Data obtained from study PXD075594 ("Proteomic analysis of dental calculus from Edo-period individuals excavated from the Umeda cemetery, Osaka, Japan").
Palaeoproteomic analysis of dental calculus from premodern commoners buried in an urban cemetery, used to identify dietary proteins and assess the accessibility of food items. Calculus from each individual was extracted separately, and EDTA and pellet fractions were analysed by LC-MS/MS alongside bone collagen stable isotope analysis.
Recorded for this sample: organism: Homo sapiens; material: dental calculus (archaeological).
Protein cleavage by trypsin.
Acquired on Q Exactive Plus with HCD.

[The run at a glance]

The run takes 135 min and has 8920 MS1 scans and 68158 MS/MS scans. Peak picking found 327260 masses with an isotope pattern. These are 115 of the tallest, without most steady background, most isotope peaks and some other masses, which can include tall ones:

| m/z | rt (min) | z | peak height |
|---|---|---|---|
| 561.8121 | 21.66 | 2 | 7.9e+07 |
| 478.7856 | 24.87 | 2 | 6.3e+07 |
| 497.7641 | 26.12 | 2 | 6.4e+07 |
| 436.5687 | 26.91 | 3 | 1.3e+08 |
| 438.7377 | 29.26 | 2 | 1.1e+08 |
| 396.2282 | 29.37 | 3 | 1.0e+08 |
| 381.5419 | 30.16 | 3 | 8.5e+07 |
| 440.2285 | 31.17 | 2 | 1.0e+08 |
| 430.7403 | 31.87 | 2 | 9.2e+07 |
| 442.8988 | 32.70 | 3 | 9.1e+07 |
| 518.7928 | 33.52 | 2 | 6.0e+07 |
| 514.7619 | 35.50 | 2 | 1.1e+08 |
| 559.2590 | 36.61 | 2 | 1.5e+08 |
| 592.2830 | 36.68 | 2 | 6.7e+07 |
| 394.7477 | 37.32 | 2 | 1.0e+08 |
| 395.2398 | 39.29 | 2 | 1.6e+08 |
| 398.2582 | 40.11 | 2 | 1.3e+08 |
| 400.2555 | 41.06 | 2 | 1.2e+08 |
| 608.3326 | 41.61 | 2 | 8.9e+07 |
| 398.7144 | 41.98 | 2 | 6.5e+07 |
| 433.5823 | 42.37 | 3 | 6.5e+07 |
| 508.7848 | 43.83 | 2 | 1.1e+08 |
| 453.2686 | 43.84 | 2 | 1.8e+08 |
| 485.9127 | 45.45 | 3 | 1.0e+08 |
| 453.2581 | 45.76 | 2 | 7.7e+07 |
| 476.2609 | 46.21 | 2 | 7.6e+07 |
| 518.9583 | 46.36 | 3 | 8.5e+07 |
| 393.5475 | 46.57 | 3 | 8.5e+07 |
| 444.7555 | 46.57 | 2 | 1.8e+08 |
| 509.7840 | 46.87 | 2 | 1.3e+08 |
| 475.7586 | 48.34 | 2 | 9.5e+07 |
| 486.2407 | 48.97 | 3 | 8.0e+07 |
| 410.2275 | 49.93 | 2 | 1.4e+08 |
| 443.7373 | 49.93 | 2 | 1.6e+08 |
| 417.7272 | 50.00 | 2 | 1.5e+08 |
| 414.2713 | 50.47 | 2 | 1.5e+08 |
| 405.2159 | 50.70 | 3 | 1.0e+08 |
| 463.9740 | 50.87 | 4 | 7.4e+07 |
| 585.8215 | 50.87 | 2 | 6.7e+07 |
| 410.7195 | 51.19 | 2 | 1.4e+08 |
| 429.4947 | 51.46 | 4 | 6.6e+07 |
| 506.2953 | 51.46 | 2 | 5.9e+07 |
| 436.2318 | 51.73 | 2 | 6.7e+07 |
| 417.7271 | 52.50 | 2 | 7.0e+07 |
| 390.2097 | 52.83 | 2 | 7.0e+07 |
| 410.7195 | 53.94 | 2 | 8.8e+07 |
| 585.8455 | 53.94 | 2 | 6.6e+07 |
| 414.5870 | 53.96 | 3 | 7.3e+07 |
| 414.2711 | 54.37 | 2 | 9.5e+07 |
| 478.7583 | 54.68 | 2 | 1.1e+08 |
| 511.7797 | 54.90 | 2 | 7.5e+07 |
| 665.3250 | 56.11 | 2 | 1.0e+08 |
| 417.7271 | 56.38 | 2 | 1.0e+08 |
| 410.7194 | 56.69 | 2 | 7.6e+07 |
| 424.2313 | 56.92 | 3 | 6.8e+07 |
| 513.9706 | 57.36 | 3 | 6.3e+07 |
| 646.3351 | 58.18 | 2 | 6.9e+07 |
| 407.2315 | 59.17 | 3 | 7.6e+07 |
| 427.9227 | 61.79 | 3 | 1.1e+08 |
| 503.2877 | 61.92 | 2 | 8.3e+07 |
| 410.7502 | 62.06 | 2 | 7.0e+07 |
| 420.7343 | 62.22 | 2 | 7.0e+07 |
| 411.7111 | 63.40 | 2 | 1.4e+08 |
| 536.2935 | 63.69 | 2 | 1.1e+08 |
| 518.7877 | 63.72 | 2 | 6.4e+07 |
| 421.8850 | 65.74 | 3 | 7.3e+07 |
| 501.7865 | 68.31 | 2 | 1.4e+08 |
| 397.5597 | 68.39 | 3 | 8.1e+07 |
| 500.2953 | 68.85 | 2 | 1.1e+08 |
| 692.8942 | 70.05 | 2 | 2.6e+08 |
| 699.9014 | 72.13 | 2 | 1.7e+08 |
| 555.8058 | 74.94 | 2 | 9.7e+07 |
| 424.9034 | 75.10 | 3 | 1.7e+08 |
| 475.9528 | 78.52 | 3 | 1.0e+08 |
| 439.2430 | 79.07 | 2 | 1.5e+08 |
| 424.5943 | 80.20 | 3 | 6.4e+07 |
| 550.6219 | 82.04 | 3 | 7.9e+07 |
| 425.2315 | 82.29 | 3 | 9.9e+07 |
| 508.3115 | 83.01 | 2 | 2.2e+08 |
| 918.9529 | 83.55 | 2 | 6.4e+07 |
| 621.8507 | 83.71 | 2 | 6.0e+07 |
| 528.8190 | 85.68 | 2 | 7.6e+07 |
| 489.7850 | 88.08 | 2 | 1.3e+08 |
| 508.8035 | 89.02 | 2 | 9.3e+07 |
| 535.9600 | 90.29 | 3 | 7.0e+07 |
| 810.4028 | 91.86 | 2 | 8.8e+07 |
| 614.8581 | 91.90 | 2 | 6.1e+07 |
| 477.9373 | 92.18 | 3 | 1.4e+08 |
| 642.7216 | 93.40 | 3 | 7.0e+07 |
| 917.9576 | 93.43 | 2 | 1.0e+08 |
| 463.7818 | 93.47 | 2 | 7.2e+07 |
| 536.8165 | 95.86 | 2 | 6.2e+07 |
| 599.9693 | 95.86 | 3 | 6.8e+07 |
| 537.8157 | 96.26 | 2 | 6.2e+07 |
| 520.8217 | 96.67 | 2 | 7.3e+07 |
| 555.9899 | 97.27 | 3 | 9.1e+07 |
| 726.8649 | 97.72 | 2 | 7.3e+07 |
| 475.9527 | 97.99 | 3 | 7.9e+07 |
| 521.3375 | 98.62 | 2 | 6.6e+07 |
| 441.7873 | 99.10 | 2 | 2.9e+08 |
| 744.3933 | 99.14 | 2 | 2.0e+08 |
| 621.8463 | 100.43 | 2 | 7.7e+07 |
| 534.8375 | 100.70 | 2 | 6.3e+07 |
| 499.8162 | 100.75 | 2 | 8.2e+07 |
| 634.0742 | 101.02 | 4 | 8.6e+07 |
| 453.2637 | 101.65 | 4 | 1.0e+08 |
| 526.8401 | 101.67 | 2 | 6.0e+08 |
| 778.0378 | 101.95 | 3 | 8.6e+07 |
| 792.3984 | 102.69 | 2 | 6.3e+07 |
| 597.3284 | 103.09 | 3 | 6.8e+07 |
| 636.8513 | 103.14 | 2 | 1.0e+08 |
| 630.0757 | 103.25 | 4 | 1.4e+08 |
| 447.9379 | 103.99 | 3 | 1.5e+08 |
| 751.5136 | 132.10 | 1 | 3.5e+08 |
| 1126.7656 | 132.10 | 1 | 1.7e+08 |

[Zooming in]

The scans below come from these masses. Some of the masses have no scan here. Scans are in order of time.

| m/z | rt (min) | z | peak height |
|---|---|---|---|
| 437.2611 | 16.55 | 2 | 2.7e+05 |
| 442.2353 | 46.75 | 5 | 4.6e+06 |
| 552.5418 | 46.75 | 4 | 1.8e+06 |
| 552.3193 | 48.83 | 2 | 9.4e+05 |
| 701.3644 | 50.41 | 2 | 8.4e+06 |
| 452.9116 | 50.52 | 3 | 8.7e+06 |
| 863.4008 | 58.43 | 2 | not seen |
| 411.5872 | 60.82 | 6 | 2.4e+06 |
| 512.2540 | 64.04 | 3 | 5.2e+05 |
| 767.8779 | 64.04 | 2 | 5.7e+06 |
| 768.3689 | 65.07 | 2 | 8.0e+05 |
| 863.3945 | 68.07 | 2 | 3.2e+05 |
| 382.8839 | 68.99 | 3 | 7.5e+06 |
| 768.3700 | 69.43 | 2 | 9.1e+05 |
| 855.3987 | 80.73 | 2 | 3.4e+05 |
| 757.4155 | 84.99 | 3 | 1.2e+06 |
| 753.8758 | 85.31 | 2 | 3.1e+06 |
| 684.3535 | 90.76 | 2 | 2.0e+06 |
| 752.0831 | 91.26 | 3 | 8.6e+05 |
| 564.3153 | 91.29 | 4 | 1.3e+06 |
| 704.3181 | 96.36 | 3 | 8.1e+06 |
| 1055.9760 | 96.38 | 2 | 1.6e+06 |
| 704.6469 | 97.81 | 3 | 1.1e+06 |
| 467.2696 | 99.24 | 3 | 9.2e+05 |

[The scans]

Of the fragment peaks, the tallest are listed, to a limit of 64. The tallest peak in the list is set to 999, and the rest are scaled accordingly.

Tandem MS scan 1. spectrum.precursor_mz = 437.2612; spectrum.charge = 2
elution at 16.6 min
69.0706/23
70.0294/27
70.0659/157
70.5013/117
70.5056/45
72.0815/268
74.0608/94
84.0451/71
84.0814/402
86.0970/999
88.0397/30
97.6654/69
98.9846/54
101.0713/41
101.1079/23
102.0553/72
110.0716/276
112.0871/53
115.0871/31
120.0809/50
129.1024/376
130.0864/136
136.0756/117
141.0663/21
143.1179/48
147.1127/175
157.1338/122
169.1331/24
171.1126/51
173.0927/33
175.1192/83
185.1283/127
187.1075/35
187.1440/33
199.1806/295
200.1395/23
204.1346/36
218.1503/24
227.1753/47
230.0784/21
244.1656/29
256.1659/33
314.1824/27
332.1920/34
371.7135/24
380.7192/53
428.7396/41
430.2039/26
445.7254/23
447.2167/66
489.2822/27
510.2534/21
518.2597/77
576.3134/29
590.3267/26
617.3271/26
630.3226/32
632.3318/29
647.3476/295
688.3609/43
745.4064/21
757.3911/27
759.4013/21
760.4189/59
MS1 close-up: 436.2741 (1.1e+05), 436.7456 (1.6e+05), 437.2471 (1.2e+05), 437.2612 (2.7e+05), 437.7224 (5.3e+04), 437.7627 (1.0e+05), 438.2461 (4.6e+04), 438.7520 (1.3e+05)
Interpretation: no peptide assigned

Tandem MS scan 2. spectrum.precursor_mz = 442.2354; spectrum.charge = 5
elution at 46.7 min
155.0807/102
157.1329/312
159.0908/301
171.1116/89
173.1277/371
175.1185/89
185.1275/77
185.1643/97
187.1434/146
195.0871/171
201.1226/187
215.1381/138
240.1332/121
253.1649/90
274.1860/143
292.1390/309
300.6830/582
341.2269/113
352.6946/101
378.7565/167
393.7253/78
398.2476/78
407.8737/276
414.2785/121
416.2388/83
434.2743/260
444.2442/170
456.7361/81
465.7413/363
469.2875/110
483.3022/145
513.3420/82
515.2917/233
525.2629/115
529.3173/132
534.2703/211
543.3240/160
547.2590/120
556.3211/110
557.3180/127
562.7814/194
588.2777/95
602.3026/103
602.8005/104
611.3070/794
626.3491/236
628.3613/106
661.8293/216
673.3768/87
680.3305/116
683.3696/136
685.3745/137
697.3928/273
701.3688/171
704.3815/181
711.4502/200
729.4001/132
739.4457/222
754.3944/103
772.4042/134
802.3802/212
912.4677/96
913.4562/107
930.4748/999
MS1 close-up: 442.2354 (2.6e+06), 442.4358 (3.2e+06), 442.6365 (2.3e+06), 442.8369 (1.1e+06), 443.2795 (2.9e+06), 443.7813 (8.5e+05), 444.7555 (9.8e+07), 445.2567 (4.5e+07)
Interpretation: ALRTWGSLTPGHPEYRHTK, probability 99%
Annotated peaks: y7+ at 930.4748, y10++ at 611.3070, int. SL-CO at 173.1277, y7++ at 465.7413, a2+ at 157.1329, int. PGH at 292.1390, Imm-W at 159.0908, y10+++ at 407.8737, y11++ at 661.8293, y8++ at 534.2703, y9++ at 562.7814, int. SL at 201.1226, y5+ at 704.3815, int. GH at 195.0871, int. LT-CO at 187.1434, int. LT at 215.1381, b6+ at 685.3745, b7+ at 772.4042, int. LRTW at 557.3180, y8-H2O++ at 525.2629, b3+ at 341.2269, y7-NH3+ at 913.4562, y10-H2O++ isotope at 602.8005, y10-H2O++ at 602.3026, b7-H2O+ at 754.3944, int. PG at 155.0807, y5++ at 352.6946, y7-H2O+ at 912.4677, y7-H2O++ at 456.7361, b2+ at 185.1275

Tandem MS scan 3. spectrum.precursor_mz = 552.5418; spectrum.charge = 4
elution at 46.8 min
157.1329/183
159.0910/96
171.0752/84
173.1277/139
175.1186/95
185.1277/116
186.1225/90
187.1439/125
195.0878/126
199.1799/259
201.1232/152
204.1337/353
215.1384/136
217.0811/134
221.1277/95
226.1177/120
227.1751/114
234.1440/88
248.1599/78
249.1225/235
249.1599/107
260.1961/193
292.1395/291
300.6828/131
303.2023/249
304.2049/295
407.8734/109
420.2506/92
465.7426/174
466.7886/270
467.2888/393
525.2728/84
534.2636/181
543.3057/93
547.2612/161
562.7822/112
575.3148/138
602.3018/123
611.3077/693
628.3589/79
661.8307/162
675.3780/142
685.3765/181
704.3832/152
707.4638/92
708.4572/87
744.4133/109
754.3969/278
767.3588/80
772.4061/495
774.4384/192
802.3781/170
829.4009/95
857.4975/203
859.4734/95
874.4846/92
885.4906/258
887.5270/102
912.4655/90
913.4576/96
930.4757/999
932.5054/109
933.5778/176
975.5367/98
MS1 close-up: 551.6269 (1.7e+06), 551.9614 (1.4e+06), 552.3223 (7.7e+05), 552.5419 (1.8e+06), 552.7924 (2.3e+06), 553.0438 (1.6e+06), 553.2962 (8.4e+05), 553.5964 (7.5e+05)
Same neutral mass as scan 2, in a different charge state and at about the same time. Recurring here: scan 2's b7+, y5+, y7+, y7++, y9++, y10++, y10+++ and y11++.
Interpretation: ALRTWGSLTPGHPEYRHTK, probability 99%
Annotated peaks: y7+ at 930.4757, y10++ at 611.3077, b7+ at 772.4061, int. PGH at 292.1395, b7-H2O+ at 754.3969, b8+ at 885.4906, a8+ at 857.4975, a2+ at 157.1329, b6+ at 685.3765, y7++ at 465.7426, y11++ at 661.8307, y5+ at 704.3832, int. SL at 201.1232, int. SL-CO at 173.1277, int. LT at 215.1384, int. GH at 195.0878, int. LT-CO at 187.1439, y10-H2O++ at 602.3018, b2+ at 185.1277, y9++ at 562.7822, a7+ at 744.4133, y10+++ at 407.8734, Imm-W at 159.0910, y7-NH3+ at 913.4576, y7-H2O+ at 912.4655, b5+ at 628.3589, y2+ at 248.1599

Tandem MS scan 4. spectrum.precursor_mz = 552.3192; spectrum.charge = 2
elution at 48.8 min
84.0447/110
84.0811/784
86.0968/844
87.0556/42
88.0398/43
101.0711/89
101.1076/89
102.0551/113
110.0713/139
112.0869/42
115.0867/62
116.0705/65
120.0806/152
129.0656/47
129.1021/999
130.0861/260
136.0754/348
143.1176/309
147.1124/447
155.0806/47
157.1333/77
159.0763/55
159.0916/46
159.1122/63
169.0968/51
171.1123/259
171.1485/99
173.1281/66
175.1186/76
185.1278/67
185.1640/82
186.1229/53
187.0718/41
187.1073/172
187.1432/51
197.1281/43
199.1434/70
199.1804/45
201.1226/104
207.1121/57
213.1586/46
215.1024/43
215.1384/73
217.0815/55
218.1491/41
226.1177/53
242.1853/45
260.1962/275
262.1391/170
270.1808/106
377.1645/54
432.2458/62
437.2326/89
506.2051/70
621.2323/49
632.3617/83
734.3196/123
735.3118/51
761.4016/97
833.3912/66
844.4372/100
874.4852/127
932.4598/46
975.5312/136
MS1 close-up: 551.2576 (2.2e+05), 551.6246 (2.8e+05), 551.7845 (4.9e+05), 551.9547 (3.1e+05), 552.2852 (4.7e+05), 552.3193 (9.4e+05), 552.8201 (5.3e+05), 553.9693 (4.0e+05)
Interpretation: KTIESLGDLK, probability 99%
Annotated peaks: y1-H2O+ at 129.1021, Imm-L/I at 86.0968, Imm-K-NH3 at 84.0811, y1+ at 147.1124, y2+ at 260.1962, y1-NH3+ at 130.0861, y9+ at 975.5312, y8+ at 874.4852, Imm-E at 102.0551, Imm-E-H2O at 84.0447, b8+ at 844.4372, y7+ at 761.4016, a1+ at 101.1076, y6+ at 632.3617, y4+ at 432.2458, y2-H2O+ at 242.1853, Imm-D at 88.0398

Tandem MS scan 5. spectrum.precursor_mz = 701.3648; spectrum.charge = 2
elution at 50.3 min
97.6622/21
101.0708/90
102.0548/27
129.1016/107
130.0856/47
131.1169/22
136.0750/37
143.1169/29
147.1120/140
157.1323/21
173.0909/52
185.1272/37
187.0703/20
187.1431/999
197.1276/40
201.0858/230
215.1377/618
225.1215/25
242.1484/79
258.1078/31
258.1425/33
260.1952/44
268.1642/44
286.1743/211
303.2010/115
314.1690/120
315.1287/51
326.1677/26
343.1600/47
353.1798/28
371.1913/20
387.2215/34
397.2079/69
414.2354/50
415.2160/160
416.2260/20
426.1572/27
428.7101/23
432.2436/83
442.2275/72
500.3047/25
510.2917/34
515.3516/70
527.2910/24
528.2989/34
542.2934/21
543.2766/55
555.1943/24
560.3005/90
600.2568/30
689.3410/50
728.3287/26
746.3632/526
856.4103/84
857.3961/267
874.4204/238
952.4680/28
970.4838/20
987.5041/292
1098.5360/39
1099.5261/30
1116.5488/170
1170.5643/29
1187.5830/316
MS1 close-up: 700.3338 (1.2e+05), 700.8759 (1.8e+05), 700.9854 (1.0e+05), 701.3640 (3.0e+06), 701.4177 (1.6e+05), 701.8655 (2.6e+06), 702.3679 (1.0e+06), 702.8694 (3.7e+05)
Interpretation: not identified

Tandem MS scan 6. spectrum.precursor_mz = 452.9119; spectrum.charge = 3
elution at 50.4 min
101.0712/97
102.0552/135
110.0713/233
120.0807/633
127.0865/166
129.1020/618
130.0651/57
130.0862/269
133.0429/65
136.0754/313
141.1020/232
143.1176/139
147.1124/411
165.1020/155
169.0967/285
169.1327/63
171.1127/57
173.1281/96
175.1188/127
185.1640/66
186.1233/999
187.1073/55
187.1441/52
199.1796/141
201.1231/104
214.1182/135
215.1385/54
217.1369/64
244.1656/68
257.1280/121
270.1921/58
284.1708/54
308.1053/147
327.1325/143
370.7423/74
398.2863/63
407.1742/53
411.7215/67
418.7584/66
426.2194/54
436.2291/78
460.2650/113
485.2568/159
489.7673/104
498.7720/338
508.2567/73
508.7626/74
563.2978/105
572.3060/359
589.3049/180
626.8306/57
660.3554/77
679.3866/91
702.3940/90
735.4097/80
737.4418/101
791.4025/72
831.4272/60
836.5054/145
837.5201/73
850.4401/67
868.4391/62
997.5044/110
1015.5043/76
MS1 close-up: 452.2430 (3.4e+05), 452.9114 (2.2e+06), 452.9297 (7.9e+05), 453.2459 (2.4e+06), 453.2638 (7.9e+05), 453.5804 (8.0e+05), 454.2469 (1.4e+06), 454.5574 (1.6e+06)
Interpretation: NVFC[Carbamidomethyl]VIRSPHK, probability 99%
Annotated peaks: a2+ at 186.1233, Imm-F at 120.0807, y1-H2O+ at 129.1020, y1+ at 147.1124, y9++ at 572.3060, y8++ at 498.7720, y1-NH3+ at 130.0862, Imm-H at 110.0713, int. FC[Carbamidomethyl] at 308.1053, y7+ at 836.5054, b2+ at 214.1182, y9-H2O++ at 563.2978, y8-H2O++ at 489.7673, y6+ at 737.4418, b7-H2O++ at 436.2291, y7++ at 418.7584, Imm-C(cam) at 133.0429, int. IR at 270.1921, y2+ at 284.1708, int. VFC[Carbamidomethyl] at 407.1742

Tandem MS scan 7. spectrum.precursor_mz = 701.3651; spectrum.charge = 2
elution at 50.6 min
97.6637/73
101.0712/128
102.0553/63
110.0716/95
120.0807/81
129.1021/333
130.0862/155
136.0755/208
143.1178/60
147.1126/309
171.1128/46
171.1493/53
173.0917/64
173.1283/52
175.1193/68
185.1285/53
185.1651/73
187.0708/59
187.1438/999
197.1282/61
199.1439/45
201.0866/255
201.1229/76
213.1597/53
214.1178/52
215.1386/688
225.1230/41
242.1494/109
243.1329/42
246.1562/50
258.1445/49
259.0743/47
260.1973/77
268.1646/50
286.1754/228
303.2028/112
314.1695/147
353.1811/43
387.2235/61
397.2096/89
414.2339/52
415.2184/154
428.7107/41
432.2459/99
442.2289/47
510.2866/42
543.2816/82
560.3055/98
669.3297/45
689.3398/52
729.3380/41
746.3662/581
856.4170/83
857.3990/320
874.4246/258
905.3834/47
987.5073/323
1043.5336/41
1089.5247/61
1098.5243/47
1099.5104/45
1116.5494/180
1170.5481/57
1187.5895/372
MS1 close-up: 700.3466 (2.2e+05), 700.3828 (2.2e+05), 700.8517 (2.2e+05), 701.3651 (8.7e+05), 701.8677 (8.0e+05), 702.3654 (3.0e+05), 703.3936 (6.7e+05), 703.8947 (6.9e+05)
Interpretation: none found

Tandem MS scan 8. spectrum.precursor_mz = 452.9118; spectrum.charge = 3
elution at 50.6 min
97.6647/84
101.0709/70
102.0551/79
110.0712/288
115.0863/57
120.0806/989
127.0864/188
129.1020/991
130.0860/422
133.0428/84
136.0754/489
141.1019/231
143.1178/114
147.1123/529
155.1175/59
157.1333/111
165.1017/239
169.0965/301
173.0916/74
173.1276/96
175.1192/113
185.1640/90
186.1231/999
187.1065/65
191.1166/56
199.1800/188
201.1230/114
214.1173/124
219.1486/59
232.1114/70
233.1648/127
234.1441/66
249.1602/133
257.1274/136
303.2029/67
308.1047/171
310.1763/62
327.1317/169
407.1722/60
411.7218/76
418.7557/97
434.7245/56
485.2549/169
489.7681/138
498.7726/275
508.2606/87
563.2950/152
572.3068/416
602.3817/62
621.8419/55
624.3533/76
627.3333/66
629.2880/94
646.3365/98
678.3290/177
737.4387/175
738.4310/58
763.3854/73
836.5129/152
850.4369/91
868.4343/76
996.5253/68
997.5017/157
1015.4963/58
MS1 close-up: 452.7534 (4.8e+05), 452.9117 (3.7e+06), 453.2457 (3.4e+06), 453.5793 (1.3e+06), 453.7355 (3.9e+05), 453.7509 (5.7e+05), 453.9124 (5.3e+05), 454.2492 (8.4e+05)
Same precursor as scan 6 and at about the same time. Recurring here: that scan's b2+, y1+, y6+, y7+, y7++, y8++ and y9++.
Interpretation: NVFC[Carbamidomethyl]VIRSPHK, probability 99%
Annotated peaks: a2+ at 186.1231, y1-H2O+ at 129.1020, Imm-F at 120.0806, y1+ at 147.1123, y1-NH3+ at 130.0860, y9++ at 572.3068, Imm-H at 110.0712, y8++ at 498.7726, y6+ at 737.4387, int. FC[Carbamidomethyl] at 308.1047, y9-H2O++ at 563.2950, y7+ at 836.5129, y8-H2O++ at 489.7681, b2+ at 214.1173, y7++ at 418.7557, Imm-C(cam) at 133.0428, y5+ at 624.3533, y8+ at 996.5253, int. VFC[Carbamidomethyl] at 407.1722, y3++ at 191.1166, y10++ at 621.8419

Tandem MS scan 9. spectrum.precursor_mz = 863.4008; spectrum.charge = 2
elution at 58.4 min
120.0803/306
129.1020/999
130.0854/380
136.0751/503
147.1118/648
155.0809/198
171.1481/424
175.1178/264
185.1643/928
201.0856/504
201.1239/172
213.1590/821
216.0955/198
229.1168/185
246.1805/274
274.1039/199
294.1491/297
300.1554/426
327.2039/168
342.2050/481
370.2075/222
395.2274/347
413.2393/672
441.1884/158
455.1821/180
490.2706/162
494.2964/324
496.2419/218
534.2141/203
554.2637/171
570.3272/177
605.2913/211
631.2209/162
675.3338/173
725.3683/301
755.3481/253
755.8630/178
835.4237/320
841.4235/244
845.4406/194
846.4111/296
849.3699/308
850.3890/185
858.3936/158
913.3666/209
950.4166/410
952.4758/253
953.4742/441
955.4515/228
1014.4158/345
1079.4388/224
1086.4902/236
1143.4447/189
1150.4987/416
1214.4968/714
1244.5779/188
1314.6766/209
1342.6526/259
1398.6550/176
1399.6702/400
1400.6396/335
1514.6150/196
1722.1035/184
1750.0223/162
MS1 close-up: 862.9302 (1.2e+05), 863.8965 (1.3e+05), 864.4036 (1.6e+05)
Interpretation: LVEAVAETDEDLM[Oxidation]M[Oxidation]K, probability 99%
Annotated peaks: y1-H2O+ at 129.1020, a2+ at 185.1643, b2+ at 213.1590, y10+ at 1214.4968, b4+ at 413.2393, y1+ at 147.1118, b3+ at 342.2050, int. VEA at 300.1554, y10-CH4SO+ at 1150.4987, y8-CH4SO+ at 950.4166, y1-NH3+ at 130.0854, b4-H2O+ at 395.2274, y8+ at 1014.4158, b5-H2O+ at 494.2964, y7-CH4SO+ at 849.3699, y2+ at 294.1491, y7+ at 913.3666, y9+ at 1143.4447, y4+ at 554.2637, y4-CH4SO+ at 490.2706, y3+ at 441.1884

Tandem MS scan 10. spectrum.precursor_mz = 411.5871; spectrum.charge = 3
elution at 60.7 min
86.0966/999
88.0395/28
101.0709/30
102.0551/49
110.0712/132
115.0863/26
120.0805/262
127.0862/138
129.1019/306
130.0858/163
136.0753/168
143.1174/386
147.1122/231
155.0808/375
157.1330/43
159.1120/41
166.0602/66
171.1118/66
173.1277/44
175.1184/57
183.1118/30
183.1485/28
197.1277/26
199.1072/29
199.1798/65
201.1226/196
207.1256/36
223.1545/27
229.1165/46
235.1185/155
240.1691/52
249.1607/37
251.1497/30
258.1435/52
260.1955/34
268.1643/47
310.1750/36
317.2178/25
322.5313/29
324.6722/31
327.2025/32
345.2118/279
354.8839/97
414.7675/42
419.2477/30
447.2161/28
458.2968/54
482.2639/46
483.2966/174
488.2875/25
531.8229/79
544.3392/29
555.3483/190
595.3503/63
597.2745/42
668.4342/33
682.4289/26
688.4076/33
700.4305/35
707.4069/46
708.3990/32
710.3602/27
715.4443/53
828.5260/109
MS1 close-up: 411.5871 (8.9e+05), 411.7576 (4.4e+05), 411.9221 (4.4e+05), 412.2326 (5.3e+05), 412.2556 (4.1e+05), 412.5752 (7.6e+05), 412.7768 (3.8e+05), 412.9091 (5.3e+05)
Interpretation: GLPHLLRAVEK, probability 85%
Annotated peaks: Imm-L/I at 86.0966, a2+ at 143.1174, y1-H2O+ at 129.1019, y1+ at 147.1122, int. VE-CO at 201.1226, y8++ at 483.2966, y1-NH3+ at 130.0858, int. PH at 235.1185, Imm-H at 110.0712, y7+ at 828.5260, y9+++ at 354.8839, y9++ at 531.8229, b2+ at 171.1118, y6+ at 715.4443, y2-H2O+ at 258.1435, a3+ at 240.1691, Imm-E at 102.0551, b3+ at 268.1643, int. VE at 229.1165, y7++ at 414.7675, int. HL at 251.1497, y8+++ at 322.5313, int. HL-CO at 223.1545

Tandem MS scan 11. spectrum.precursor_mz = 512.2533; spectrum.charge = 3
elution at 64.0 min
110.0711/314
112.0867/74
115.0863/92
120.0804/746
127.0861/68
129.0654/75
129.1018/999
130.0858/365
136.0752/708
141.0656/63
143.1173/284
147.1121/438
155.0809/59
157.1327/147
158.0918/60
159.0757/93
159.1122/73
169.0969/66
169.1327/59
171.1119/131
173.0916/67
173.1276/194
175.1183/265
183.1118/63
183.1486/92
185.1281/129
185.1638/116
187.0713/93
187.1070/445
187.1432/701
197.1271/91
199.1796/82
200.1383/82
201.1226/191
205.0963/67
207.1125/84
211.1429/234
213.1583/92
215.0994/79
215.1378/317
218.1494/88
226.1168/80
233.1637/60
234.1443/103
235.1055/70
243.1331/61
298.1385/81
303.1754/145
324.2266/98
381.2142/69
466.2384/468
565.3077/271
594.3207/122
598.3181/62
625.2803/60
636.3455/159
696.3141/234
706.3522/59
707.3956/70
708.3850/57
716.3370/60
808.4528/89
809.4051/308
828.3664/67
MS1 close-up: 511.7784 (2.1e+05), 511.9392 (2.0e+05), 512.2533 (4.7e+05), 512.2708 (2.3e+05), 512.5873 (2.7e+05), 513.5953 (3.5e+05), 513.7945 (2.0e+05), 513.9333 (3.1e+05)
Interpretation: IEQNLDDAAVYAGR, probability 99%
Annotated peaks: Imm-Y at 136.0752, y4+ at 466.2384, a2+ at 215.1378, y5+ at 565.3077, y1+ at 175.1183, b6-NH3+ at 696.3141, y6+ at 636.3455, y3+ at 303.1754, Imm-R-NH3 at 112.0867, b7+ at 828.3664, b5+ at 598.3181, b2+ at 243.1331, y1-NH3+ at 158.0918

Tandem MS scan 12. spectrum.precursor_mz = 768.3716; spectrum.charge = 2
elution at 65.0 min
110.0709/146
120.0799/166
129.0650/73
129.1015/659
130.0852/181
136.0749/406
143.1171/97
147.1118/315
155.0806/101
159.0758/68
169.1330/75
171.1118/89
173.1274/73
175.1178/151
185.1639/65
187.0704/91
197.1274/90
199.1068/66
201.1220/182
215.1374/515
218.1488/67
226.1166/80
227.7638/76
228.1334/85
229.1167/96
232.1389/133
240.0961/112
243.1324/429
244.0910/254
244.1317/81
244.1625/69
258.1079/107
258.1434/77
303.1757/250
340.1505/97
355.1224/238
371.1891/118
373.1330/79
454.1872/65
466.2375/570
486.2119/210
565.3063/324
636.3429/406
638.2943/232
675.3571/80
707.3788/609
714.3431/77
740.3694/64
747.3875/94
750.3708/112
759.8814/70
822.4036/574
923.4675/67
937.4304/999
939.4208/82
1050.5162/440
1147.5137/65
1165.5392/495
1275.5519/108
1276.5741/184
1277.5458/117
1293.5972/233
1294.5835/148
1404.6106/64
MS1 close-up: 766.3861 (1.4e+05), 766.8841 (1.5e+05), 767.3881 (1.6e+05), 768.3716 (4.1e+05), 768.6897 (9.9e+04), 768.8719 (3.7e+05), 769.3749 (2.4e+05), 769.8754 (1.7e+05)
Compared with scan 11, this peptide measures about 0.99 Da heavier. Recurring here: that scan's b2+, y1+, y3+, y4+, y5+ and y6+.
Interpretation: IEQN[Deamidated]LDDAAVYAGR, probability 99%
Annotated peaks: y9+ at 937.4304, y7+ at 707.3788, y8+ at 822.4036, y4+ at 466.2375, a2+ at 215.1374, y11+ at 1165.5392, y10+ at 1050.5162, b2+ at 243.1324, y6+ at 636.3429, Imm-Y at 136.0749, y5+ at 565.3063, int. QN[Deamidated] at 244.0910, y3+ at 303.1757, int. EQN[Deamidated]-H2O at 355.1224, y12+ at 1293.5972, y12-H2O++ at 638.2943, b4+ at 486.2119, y12-NH3+ at 1276.5741, int. N[Deamidated]L-CO at 201.1220, y1+ at 175.1178, y2+ at 232.1389, b3+ at 371.1891, int. EQ-H2O at 240.0961, int. EQ at 258.1079, int. AV-CO at 143.1171, int. N[Deamidated]L at 229.1167, int. DA at 187.0704, int. AV at 171.1118, int. EQN[Deamidated] at 373.1330, int. AG at 129.0650, int. DA-CO at 159.0758

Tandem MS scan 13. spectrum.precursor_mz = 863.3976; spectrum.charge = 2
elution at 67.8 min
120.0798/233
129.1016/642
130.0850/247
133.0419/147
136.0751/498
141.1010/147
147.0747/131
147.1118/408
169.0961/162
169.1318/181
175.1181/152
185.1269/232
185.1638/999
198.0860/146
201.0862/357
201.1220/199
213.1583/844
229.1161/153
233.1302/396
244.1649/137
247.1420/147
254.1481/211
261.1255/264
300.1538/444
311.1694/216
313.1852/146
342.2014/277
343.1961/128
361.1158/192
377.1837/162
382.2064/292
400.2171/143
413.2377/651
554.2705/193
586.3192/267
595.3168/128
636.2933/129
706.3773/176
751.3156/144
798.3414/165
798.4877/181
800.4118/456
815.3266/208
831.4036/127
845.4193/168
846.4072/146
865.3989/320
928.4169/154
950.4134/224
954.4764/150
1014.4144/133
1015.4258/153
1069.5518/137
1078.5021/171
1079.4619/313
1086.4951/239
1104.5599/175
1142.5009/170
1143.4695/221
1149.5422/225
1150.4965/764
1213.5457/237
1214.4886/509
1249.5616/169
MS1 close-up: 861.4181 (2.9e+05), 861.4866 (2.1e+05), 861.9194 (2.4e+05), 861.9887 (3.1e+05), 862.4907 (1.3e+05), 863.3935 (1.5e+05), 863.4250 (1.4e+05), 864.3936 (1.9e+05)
The same precursor as scan 9, but 9 min later. Shared peaks include scan 9's b2+, b3+, b4+, y1+, y4+, y8+, y9+ and y10+.
Interpretation: LVEAVAETDEDLM[Oxidation]M[Oxidation]K, probability 99%
Annotated peaks: a2+ at 185.1638, b2+ at 213.1583, y10-CH4SO+ at 1150.4965, b4+ at 413.2377, y1-H2O+ at 129.1016, y10+ at 1214.4886, int. VEA at 300.1538, y1+ at 147.1118, b3+ at 342.2014, y1-NH3+ at 130.0850, y8-CH4SO+ at 950.4134, y9+ at 1143.4695, y4+ at 554.2705, y11-CH4SO+ at 1249.5616, y6+ at 798.3414, y3-CH4SO+ at 377.1837, y8+ isotope at 1015.4258, y8+ at 1014.4144, p-CH4SO++ at 831.4036

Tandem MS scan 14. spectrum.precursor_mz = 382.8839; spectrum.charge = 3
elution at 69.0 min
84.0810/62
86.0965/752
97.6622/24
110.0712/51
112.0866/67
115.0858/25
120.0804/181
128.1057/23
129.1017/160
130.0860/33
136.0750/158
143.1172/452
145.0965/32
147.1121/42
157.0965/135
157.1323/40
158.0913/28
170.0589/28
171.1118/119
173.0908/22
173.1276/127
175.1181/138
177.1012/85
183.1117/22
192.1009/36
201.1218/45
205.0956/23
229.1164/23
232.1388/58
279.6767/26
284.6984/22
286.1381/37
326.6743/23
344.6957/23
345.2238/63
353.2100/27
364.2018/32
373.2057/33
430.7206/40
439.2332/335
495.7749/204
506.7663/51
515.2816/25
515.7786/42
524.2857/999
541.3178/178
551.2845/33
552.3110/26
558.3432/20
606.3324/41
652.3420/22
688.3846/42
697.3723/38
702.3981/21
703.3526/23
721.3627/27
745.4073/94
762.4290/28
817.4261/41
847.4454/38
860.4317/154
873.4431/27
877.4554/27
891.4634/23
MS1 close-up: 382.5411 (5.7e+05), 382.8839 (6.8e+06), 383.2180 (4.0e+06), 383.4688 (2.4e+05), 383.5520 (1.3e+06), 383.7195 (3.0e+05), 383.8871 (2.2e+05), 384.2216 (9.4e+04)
Interpretation: VGIN[Deamidated]GFGRIGR, probability 99%
Annotated peaks: y10++ at 524.2857, Imm-L/I at 86.0965, int. GI-CO at 143.1172, y8++ at 439.2332, y9++ at 495.7749, Imm-F at 120.0804, y5-NH3+ at 541.3178, a2+ at 129.1017, y8-NH3+ at 860.4317, y1+ at 175.1181, b2+ at 157.0965, int. GI at 171.1118, y7-NH3+ at 745.4073, int. GF-CO at 177.1012, Imm-R-NH3 at 112.0866, y3+ at 345.2238, y2+ at 232.1388, int. IN[Deamidated]-CO at 201.1218, y6-NH3+ at 688.3846, y10-NH3++ at 515.7786, y8-NH3++ at 430.7206, int. GIN[Deamidated] at 286.1381, y7-NH3++ at 373.2057, y1-NH3+ at 158.0913, y7+ at 762.4290, y8+ at 877.4554, y6++ at 353.2100, y5++ at 279.6767, y6-NH3++ at 344.6957, int. GF at 205.0956, int. IN[Deamidated] at 229.1164, y5+ at 558.3432

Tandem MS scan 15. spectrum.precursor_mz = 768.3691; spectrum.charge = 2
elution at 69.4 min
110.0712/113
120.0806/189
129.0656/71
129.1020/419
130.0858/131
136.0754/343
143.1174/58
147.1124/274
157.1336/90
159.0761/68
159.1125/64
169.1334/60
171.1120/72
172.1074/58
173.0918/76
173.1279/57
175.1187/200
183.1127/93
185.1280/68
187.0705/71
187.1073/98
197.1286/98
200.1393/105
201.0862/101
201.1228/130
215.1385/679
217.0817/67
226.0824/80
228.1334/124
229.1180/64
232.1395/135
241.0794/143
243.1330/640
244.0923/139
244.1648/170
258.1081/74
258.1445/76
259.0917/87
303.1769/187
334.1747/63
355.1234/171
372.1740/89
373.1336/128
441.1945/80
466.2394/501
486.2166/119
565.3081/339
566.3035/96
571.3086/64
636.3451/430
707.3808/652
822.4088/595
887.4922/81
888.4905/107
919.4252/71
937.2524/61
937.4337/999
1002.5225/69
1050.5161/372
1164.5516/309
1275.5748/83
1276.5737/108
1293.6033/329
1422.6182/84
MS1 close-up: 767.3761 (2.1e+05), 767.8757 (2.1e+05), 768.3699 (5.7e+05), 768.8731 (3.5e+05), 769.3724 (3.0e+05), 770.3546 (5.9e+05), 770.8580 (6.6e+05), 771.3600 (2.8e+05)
Same precursor as scan 12, but 4 min later. A modification may sit on another residue here, which would move the fragments between the two sites. Recurring here: scan 12's y4+, y5+, y6+, y7+, y8+, y9+, y10+ and y12+.
Interpretation: IEQ[Deamidated]NLDDAAVYAGR, probability 99%
Annotated peaks: y9+ at 937.4337, a2+ at 215.1385, y7+ at 707.3808, b2+ at 243.1330, y8+ at 822.4088, y4+ at 466.2394, y6+ at 636.3451, y10+ at 1050.5161, Imm-Y at 136.0754, y5+ at 565.3081, y12+ at 1293.6033, y11+ at 1164.5516, y1+ at 175.1187, y3+ at 303.1769, int. EQ[Deamidated]N-H2O at 355.1234, int. EQ[Deamidated]-H2O at 241.0794, int. Q[Deamidated]N at 244.0923, y2+ at 232.1395, int. LD-CO at 201.1228, int. EQ[Deamidated]N at 373.1336, int. NL at 228.1334, b4+ at 486.2166, y12-NH3+ at 1276.5737, int. NL-CO at 200.1393, b3+ at 372.1740, int. EQ[Deamidated] at 259.0917, int. DAA at 258.1081, int. AV at 171.1120, int. AG at 129.0656, y9-H2O+ at 919.4252, int. DA at 187.0705, int. DA-CO at 159.0761, int. LD at 229.1180, int. AVY at 334.1747, int. AV-CO at 143.1174

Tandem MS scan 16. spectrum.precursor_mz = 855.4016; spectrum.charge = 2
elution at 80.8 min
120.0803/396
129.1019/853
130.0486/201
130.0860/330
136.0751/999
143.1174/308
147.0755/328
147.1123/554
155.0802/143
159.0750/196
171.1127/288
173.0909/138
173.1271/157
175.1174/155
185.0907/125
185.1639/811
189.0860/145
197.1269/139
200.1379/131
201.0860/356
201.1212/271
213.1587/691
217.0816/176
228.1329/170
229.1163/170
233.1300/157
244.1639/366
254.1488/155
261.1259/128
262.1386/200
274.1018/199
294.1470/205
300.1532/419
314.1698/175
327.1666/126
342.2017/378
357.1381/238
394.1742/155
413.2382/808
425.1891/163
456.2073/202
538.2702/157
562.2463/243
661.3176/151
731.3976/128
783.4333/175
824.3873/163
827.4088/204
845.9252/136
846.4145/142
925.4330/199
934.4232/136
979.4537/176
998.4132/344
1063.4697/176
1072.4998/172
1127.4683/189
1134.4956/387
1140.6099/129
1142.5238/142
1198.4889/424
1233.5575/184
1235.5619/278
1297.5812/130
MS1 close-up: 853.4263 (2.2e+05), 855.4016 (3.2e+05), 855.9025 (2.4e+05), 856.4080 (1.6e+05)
Relative to scan 13, this peptide measures about 15.99 Da lighter. Shared peaks include scan 13's b2+, b3+, b4+ and y1+. Shifted by that mass: that scan's y4+ to 538.2702, y8+ to 998.4132, y10+ to 1198.4889.
Interpretation: LVEAVAETDEDLMM[Oxidation]K, probability 90% / LVEAVAETDEDLM[Oxidation]MK, probability 5%
Annotated peaks for the first candidate: y1-H2O+ at 129.1019, a2+ at 185.1639, b4+ at 413.2382, b2+ at 213.1587, y1+ at 147.1123, y10+ at 1198.4889, int. VEA at 300.1532, y10-CH4SO+ at 1134.4956, b3+ at 342.2017, y8+ at 998.4132, y1-NH3+ at 130.0860, y2+ at 294.1470, y11-CH4SO+ at 1233.5575, y3+ at 425.1891, y4+ at 538.2702

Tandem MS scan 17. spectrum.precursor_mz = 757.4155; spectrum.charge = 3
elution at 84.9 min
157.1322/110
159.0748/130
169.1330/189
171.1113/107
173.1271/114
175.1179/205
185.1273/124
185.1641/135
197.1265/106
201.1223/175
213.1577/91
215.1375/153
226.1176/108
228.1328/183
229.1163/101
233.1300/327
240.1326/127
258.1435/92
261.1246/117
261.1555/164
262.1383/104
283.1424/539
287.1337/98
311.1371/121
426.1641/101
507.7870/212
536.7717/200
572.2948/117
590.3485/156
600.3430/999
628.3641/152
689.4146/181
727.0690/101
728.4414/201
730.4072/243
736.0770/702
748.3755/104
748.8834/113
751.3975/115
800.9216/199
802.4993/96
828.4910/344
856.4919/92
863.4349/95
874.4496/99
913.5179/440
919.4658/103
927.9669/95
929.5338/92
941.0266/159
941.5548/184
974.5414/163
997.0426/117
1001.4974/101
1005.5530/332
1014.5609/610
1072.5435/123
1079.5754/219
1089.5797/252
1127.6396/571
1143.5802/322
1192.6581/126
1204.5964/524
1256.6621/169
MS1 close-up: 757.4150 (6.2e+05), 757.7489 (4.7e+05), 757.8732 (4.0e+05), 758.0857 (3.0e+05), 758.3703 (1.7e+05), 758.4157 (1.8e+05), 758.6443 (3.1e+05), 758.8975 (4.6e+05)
Interpretation: M[Oxidation]IEGAVRDLAAITGQKPQVTR, probability 99%
Annotated peaks: y5+ at 600.3430, p-CH4SO+++ at 736.0770, y9+ at 1014.5609, y10+ at 1127.6396, y8+ at 913.5179, y19++ at 1005.5530, a2+ at 233.1300, b11+ at 1143.5802, b11-CH4SO+ at 1079.5754, y9++ at 507.7870, y1+ at 175.1179, y6+ at 728.4414, b10++ at 536.7717, int. QV at 228.1328, int. VT at 201.1223, b12+ at 1256.6621, y18++ at 941.0266, int. IT at 215.1375, int. TG at 159.0748, b12-CH4SO+ at 1192.6581, int. LA at 185.1273, b10+ at 1072.5435, b11++ at 572.2948, b2+ at 261.1246, y19-NH3++ at 997.0426, p-H2O+++ at 751.3975, int. VT-CO at 173.1271, int. LA-CO at 157.1322, int. PQ at 226.1176, int. AV at 171.1113, b2-CH4SO+ at 197.1265, b9+ at 1001.4974, int. DL at 229.1163, int. TGQ at 287.1337, y7+ at 856.4919

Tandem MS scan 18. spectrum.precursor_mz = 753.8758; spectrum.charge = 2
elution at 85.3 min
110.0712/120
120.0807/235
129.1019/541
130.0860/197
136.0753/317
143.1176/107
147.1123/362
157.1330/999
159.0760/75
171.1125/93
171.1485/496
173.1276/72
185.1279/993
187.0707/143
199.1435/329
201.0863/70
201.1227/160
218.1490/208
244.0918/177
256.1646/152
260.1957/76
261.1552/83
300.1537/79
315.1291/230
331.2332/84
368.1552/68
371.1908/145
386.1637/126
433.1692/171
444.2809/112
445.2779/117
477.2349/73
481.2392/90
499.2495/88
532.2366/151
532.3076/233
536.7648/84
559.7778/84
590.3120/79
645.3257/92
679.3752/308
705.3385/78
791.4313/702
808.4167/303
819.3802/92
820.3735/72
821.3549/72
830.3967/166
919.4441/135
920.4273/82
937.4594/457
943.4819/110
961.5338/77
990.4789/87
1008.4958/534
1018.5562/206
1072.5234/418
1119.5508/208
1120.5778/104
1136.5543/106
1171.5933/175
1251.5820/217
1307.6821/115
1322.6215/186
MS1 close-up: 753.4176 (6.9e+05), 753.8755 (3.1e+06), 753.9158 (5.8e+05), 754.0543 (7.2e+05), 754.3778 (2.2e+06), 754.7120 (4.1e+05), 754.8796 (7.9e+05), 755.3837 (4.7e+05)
Interpretation: ALADQAEEFSNLAK, probability 99%
Annotated peaks: a2+ at 157.1330, b2+ at 185.1279, y1-H2O+ at 129.1019, y9+ at 1008.4958, y8+ at 937.4594, y1+ at 147.1123, y6+ at 679.3752, y7+ at 808.4167, Imm-F at 120.0807, y5+ at 532.3076, int. ADQ at 315.1291, y11+ at 1251.5820, y2+ at 218.1490, y1-NH3+ at 130.0860, y12+ at 1322.6215, int. DQ at 244.0918, y2-NH3+ at 201.1227, b3+ at 256.1646, b4+ at 371.1908, int. AD at 187.0707, y8-H2O+ at 919.4441, int. ADQA at 386.1637, y4+ at 445.2779, y10+ at 1136.5543, b5-H2O+ at 481.2392, b5+ at 499.2495, y9-H2O+ at 990.4789, y10-H2O++ at 559.7778, y3+ at 331.2332, y8-NH3+ at 920.4273, int. LAD at 300.1537, int. AD-CO at 159.0760, int. AE at 201.0863

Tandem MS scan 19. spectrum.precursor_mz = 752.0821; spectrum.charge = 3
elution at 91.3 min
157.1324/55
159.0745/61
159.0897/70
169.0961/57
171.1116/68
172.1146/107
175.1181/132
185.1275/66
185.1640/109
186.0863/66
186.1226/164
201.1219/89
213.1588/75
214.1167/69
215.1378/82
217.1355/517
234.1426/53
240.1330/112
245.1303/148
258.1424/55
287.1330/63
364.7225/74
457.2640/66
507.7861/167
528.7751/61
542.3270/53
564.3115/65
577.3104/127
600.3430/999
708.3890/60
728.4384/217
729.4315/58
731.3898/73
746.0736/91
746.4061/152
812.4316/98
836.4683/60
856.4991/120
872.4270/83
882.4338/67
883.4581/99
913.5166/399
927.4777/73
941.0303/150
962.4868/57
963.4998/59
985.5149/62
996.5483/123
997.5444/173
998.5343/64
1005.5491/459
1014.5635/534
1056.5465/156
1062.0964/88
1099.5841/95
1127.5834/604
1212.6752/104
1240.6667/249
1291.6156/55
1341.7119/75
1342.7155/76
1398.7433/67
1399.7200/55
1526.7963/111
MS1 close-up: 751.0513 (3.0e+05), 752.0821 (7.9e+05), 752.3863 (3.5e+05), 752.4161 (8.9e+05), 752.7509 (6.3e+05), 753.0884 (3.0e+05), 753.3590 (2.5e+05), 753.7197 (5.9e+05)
Against scan 17, this peptide measures about 16.00 Da lighter. Recurring here: scan 17's y5+, y6+, y7+, y8+, y9+, y9++, y18++ and y19++. Shifted by that mass, divided by the ion's charge: that scan's b2+ to 245.1303, b9+ to 985.5149, b10+ to 1056.5465, b10++ to 528.7751, b11+ to 1127.5834.
Interpretation: MIEGAVRDLAAITGQKPQVTR, probability 99%
Annotated peaks: y5+ at 600.3430, b11+ at 1127.5834, y9+ at 1014.5635, a2+ at 217.1355, y19++ at 1005.5491, y8+ at 913.5166, b12+ at 1240.6667, y6+ at 728.4384, y9-NH3+ at 997.5444, y9++ at 507.7861, b10+ at 1056.5465, p-NH3+++ at 746.4061, y18++ at 941.0303, b2+ at 245.1303, y1+ at 175.1181, y9-H2O+ at 996.5483, y7+ at 856.4991, b15+ at 1526.7963, a12+ at 1212.6752, a11+ at 1099.5841, p-H2O+++ at 746.0736, int. VT at 201.1219, y20++ at 1062.0964, b8+ at 872.4270, int. IT at 215.1378, b13+ isotope at 1342.7155, b13+ at 1341.7119, y6++ at 364.7225, int. AV at 171.1116, b14+ at 1398.7433, int. GQ at 186.0863, int. LA at 185.1275, y8++ at 457.2640, int. TGQ at 287.1330, b9+ at 985.5149, int. TG at 159.0745, b10++ at 528.7751, int. LA-CO at 157.1324

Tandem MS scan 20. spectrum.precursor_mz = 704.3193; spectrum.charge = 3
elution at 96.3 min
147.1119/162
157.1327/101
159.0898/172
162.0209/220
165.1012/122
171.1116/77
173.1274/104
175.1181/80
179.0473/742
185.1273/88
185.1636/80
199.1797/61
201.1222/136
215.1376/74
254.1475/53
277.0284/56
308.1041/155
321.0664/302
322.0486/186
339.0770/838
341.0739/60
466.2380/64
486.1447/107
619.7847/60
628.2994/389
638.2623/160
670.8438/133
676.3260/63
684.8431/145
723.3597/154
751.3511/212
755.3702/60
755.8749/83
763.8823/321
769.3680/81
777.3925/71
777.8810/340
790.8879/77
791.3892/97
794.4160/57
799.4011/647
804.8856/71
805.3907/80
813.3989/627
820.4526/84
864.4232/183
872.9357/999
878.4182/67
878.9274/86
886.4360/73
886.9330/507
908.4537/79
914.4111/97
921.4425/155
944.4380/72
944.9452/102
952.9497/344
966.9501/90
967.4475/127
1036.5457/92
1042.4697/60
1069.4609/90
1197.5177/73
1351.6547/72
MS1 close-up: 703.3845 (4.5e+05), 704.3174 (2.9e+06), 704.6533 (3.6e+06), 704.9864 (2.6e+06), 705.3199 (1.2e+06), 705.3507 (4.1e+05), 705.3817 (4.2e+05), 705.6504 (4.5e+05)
Interpretation: RYGTC[Carbamidomethyl]IYQGRLWAFC[Carbamidomethyl]C[Carbamidomethyl], probability 99%
Annotated peaks: y2+ at 339.0770, y1+ at 179.0473, b13++ at 813.3989, b14++ at 886.9330, b10++ at 628.2994, b12++ at 777.8810, y2-H2O+ at 321.0664, b6+ at 751.3511, Imm-W at 159.0898, b5+ at 638.2623, int. FC[Carbamidomethyl] at 308.1041, a6+ at 723.3597, b11++ at 684.8431, b15++ isotope at 967.4475, y3+ at 486.1447, b7+ at 914.4111, y8+ at 1069.4609, b15++ at 966.9501, b14-NH3++ isotope at 878.9274, b12-NH3++ at 769.3680, b13-NH3++ isotope at 805.3907, y9+ at 1197.5177, b11-NH3+ at 1351.6547, b13-NH3++ at 804.8856, b14-NH3++ at 878.4182, b11-NH3++ at 676.3260, b8+ at 1042.4697, b10-NH3++ at 619.7847

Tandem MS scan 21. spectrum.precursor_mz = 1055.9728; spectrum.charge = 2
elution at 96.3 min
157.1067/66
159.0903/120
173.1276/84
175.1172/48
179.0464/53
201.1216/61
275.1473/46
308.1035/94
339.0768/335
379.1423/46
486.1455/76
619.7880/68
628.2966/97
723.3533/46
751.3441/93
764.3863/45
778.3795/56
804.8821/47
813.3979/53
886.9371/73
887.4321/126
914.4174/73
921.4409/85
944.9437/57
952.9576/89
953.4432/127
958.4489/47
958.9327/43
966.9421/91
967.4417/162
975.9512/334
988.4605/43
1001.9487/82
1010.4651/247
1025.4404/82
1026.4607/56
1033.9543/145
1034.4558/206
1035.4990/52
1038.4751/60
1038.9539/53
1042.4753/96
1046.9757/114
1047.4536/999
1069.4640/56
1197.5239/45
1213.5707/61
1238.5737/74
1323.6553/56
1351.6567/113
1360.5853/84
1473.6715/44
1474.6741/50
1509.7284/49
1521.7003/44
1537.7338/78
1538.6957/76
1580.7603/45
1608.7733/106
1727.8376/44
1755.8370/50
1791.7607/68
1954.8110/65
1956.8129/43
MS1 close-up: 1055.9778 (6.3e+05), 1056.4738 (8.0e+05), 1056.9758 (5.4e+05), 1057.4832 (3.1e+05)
The same neutral mass as scan 20, in a different charge state and at about the same time. The peaks in common include scan 20's b13++, b14++, b15++, y1+, y2+, y3+, y8+ and y9+.
Interpretation: RYGTC[Carbamidomethyl]IYQGRLWAFC[Carbamidomethyl]C[Carbamidomethyl], probability 99%
Annotated peaks: p-NH3++ at 1047.4536, y2+ at 339.0768, b15++ isotope at 967.4417, b14++ isotope at 887.4321, Imm-W at 159.0903, p-H2O++ at 1046.9757, b11-NH3+ at 1351.6567, b13-NH3+ at 1608.7733, b10++ at 628.2966, b8+ at 1042.4753, int. FC[Carbamidomethyl] at 308.1035, b6+ at 751.3441, b15++ at 966.9421, y10+ at 1360.5853, b8-NH3+ at 1025.4404, b12-NH3+ at 1537.7338, y3+ at 486.1455, b10-NH3+ at 1238.5737, b7+ at 914.4174, b14++ at 886.9371, y14+ at 1791.7607, b10-NH3++ at 619.7880, y15+ at 1954.8110, y8+ at 1069.4640, b13++ at 813.3979, y1+ at 179.0464, b14-NH3+ at 1755.8370, y11+ isotope at 1474.6741, b15-NH3++ at 958.4489, b13-NH3++ at 804.8821, a6+ at 723.3533, int. AFC[Carbamidomethyl] at 379.1423, y9+ at 1197.5239, y11+ at 1473.6715

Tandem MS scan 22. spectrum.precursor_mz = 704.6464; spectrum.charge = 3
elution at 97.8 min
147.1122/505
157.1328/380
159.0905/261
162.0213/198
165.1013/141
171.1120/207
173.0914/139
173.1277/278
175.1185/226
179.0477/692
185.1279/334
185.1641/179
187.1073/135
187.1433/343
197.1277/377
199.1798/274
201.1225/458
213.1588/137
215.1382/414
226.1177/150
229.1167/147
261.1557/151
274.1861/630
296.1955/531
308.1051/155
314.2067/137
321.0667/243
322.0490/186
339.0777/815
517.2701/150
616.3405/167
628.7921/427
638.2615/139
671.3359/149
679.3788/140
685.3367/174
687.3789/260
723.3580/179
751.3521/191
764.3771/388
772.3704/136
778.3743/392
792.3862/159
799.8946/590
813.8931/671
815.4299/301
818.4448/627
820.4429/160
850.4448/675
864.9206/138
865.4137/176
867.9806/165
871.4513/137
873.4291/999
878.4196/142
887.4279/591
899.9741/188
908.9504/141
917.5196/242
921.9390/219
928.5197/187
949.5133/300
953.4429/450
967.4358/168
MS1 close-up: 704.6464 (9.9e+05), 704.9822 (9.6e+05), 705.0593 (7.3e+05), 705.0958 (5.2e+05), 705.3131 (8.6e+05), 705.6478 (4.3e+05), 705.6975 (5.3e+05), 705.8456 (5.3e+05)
Relative to scan 20, this peptide measures about 0.98 Da heavier. Recurring here: scan 20's b6+, y1+ and y2+. Moved by the same mass, divided by the ion's charge: scan 20's b10++ to 628.7921, b11++ to 685.3367, b12++ to 778.3743, b13++ to 813.8931, b14++ to 887.4279.
Interpretation: RYGTC[Carbamidomethyl]IYQ[Deamidated]GRLWAFC[Carbamidomethyl]C[Carbamidomethyl], probability 95%
Annotated peaks: y2+ at 339.0777, y1+ at 179.0477, b13++ at 813.8931, b14++ at 887.4279, b10++ at 628.7921, b12++ at 778.3743, Imm-W at 159.0905, y2-H2O+ at 321.0667, b6+ at 751.3521, a6+ at 723.3580, b11++ at 685.3367, b15++ at 967.4358, b14-H2O++ at 878.4196

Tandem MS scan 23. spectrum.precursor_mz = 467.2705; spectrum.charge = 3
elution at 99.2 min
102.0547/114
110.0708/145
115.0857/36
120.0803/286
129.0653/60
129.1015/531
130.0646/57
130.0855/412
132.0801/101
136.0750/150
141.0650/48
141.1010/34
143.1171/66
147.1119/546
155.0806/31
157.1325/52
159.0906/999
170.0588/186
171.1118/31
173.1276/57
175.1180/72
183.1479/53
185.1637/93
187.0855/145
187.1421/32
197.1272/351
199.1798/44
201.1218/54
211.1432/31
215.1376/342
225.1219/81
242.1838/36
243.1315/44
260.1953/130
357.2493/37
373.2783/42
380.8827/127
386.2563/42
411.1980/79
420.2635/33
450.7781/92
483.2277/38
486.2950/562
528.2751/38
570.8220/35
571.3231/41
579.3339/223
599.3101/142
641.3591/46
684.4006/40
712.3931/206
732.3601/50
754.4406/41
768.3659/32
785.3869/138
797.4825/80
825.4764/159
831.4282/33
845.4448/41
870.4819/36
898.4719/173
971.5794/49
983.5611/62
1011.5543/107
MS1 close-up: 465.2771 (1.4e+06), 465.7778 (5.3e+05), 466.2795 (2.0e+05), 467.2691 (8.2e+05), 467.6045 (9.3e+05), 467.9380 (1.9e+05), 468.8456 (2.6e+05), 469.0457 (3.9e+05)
Interpretation: ELWAERIELLK, probability 99%
Annotated peaks: Imm-W at 159.0906, y8++ at 486.2950, y1+ at 147.1119, y1-H2O+ at 129.1015, y1-NH3+ at 130.0855, a2+ at 215.1376, y9++ at 579.3339, b7+ at 898.4719, b6+ at 785.3869, y2+ at 260.1953, a1+ at 102.0547, y7++ at 450.7781, b2-H2O+ at 225.1219, b3-H2O+ at 411.1980, y8+ at 971.5794, b2+ at 243.1315, y6++ at 386.2563, y3+ at 373.2783, y9-NH3++ isotope at 571.3231, int. ERIE at 528.2751, y2-H2O+ at 242.1838, a7+ at 870.4819, y9-NH3++ at 570.8220, y3++ at 187.1421, b6-NH3+ at 768.3659

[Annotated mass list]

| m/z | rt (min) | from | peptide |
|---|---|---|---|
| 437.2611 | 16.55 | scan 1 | unknown |
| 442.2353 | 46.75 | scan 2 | ALRTWGSLTPGHPEYRHTK |
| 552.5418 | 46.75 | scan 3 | ALRTWGSLTPGHPEYRHTK |
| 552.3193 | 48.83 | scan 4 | KTIESLGDLK |
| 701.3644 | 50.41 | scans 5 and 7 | unknown |
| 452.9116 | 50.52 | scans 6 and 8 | NVFC[Carbamidomethyl]VIRSPHK |
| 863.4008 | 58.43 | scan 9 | LVEAVAETDEDLM[Oxidation]M[Oxidation]K |
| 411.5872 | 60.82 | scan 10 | GLPHLLRAVEK |
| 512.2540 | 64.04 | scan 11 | IEQNLDDAAVYAGR |
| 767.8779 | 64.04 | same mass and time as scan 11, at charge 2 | IEQNLDDAAVYAGR |
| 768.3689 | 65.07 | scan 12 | IEQN[Deamidated]LDDAAVYAGR |
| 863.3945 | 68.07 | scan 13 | LVEAVAETDEDLM[Oxidation]M[Oxidation]K |
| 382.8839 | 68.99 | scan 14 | VGIN[Deamidated]GFGRIGR |
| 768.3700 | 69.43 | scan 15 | IEQ[Deamidated]NLDDAAVYAGR |
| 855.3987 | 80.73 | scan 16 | LVEAVAETDEDLMM[Oxidation]K (site uncertain) |
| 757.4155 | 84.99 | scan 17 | M[Oxidation]IEGAVRDLAAITGQKPQVTR |
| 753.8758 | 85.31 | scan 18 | ALADQAEEFSNLAK |
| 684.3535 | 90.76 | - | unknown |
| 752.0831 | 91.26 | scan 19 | MIEGAVRDLAAITGQKPQVTR |
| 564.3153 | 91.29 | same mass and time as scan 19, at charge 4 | MIEGAVRDLAAITGQKPQVTR |
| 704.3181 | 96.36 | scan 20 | RYGTC[Carbamidomethyl]IYQGRLWAFC[Carbamidomethyl]C[Carbamidomethyl] |
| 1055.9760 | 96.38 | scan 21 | RYGTC[Carbamidomethyl]IYQGRLWAFC[Carbamidomethyl]C[Carbamidomethyl] |
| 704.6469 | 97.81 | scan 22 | RYGTC[Carbamidomethyl]IYQ[Deamidated]GRLWAFC[Carbamidomethyl]C[Carbamidomethyl] |
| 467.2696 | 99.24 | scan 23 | ELWAERIELLK |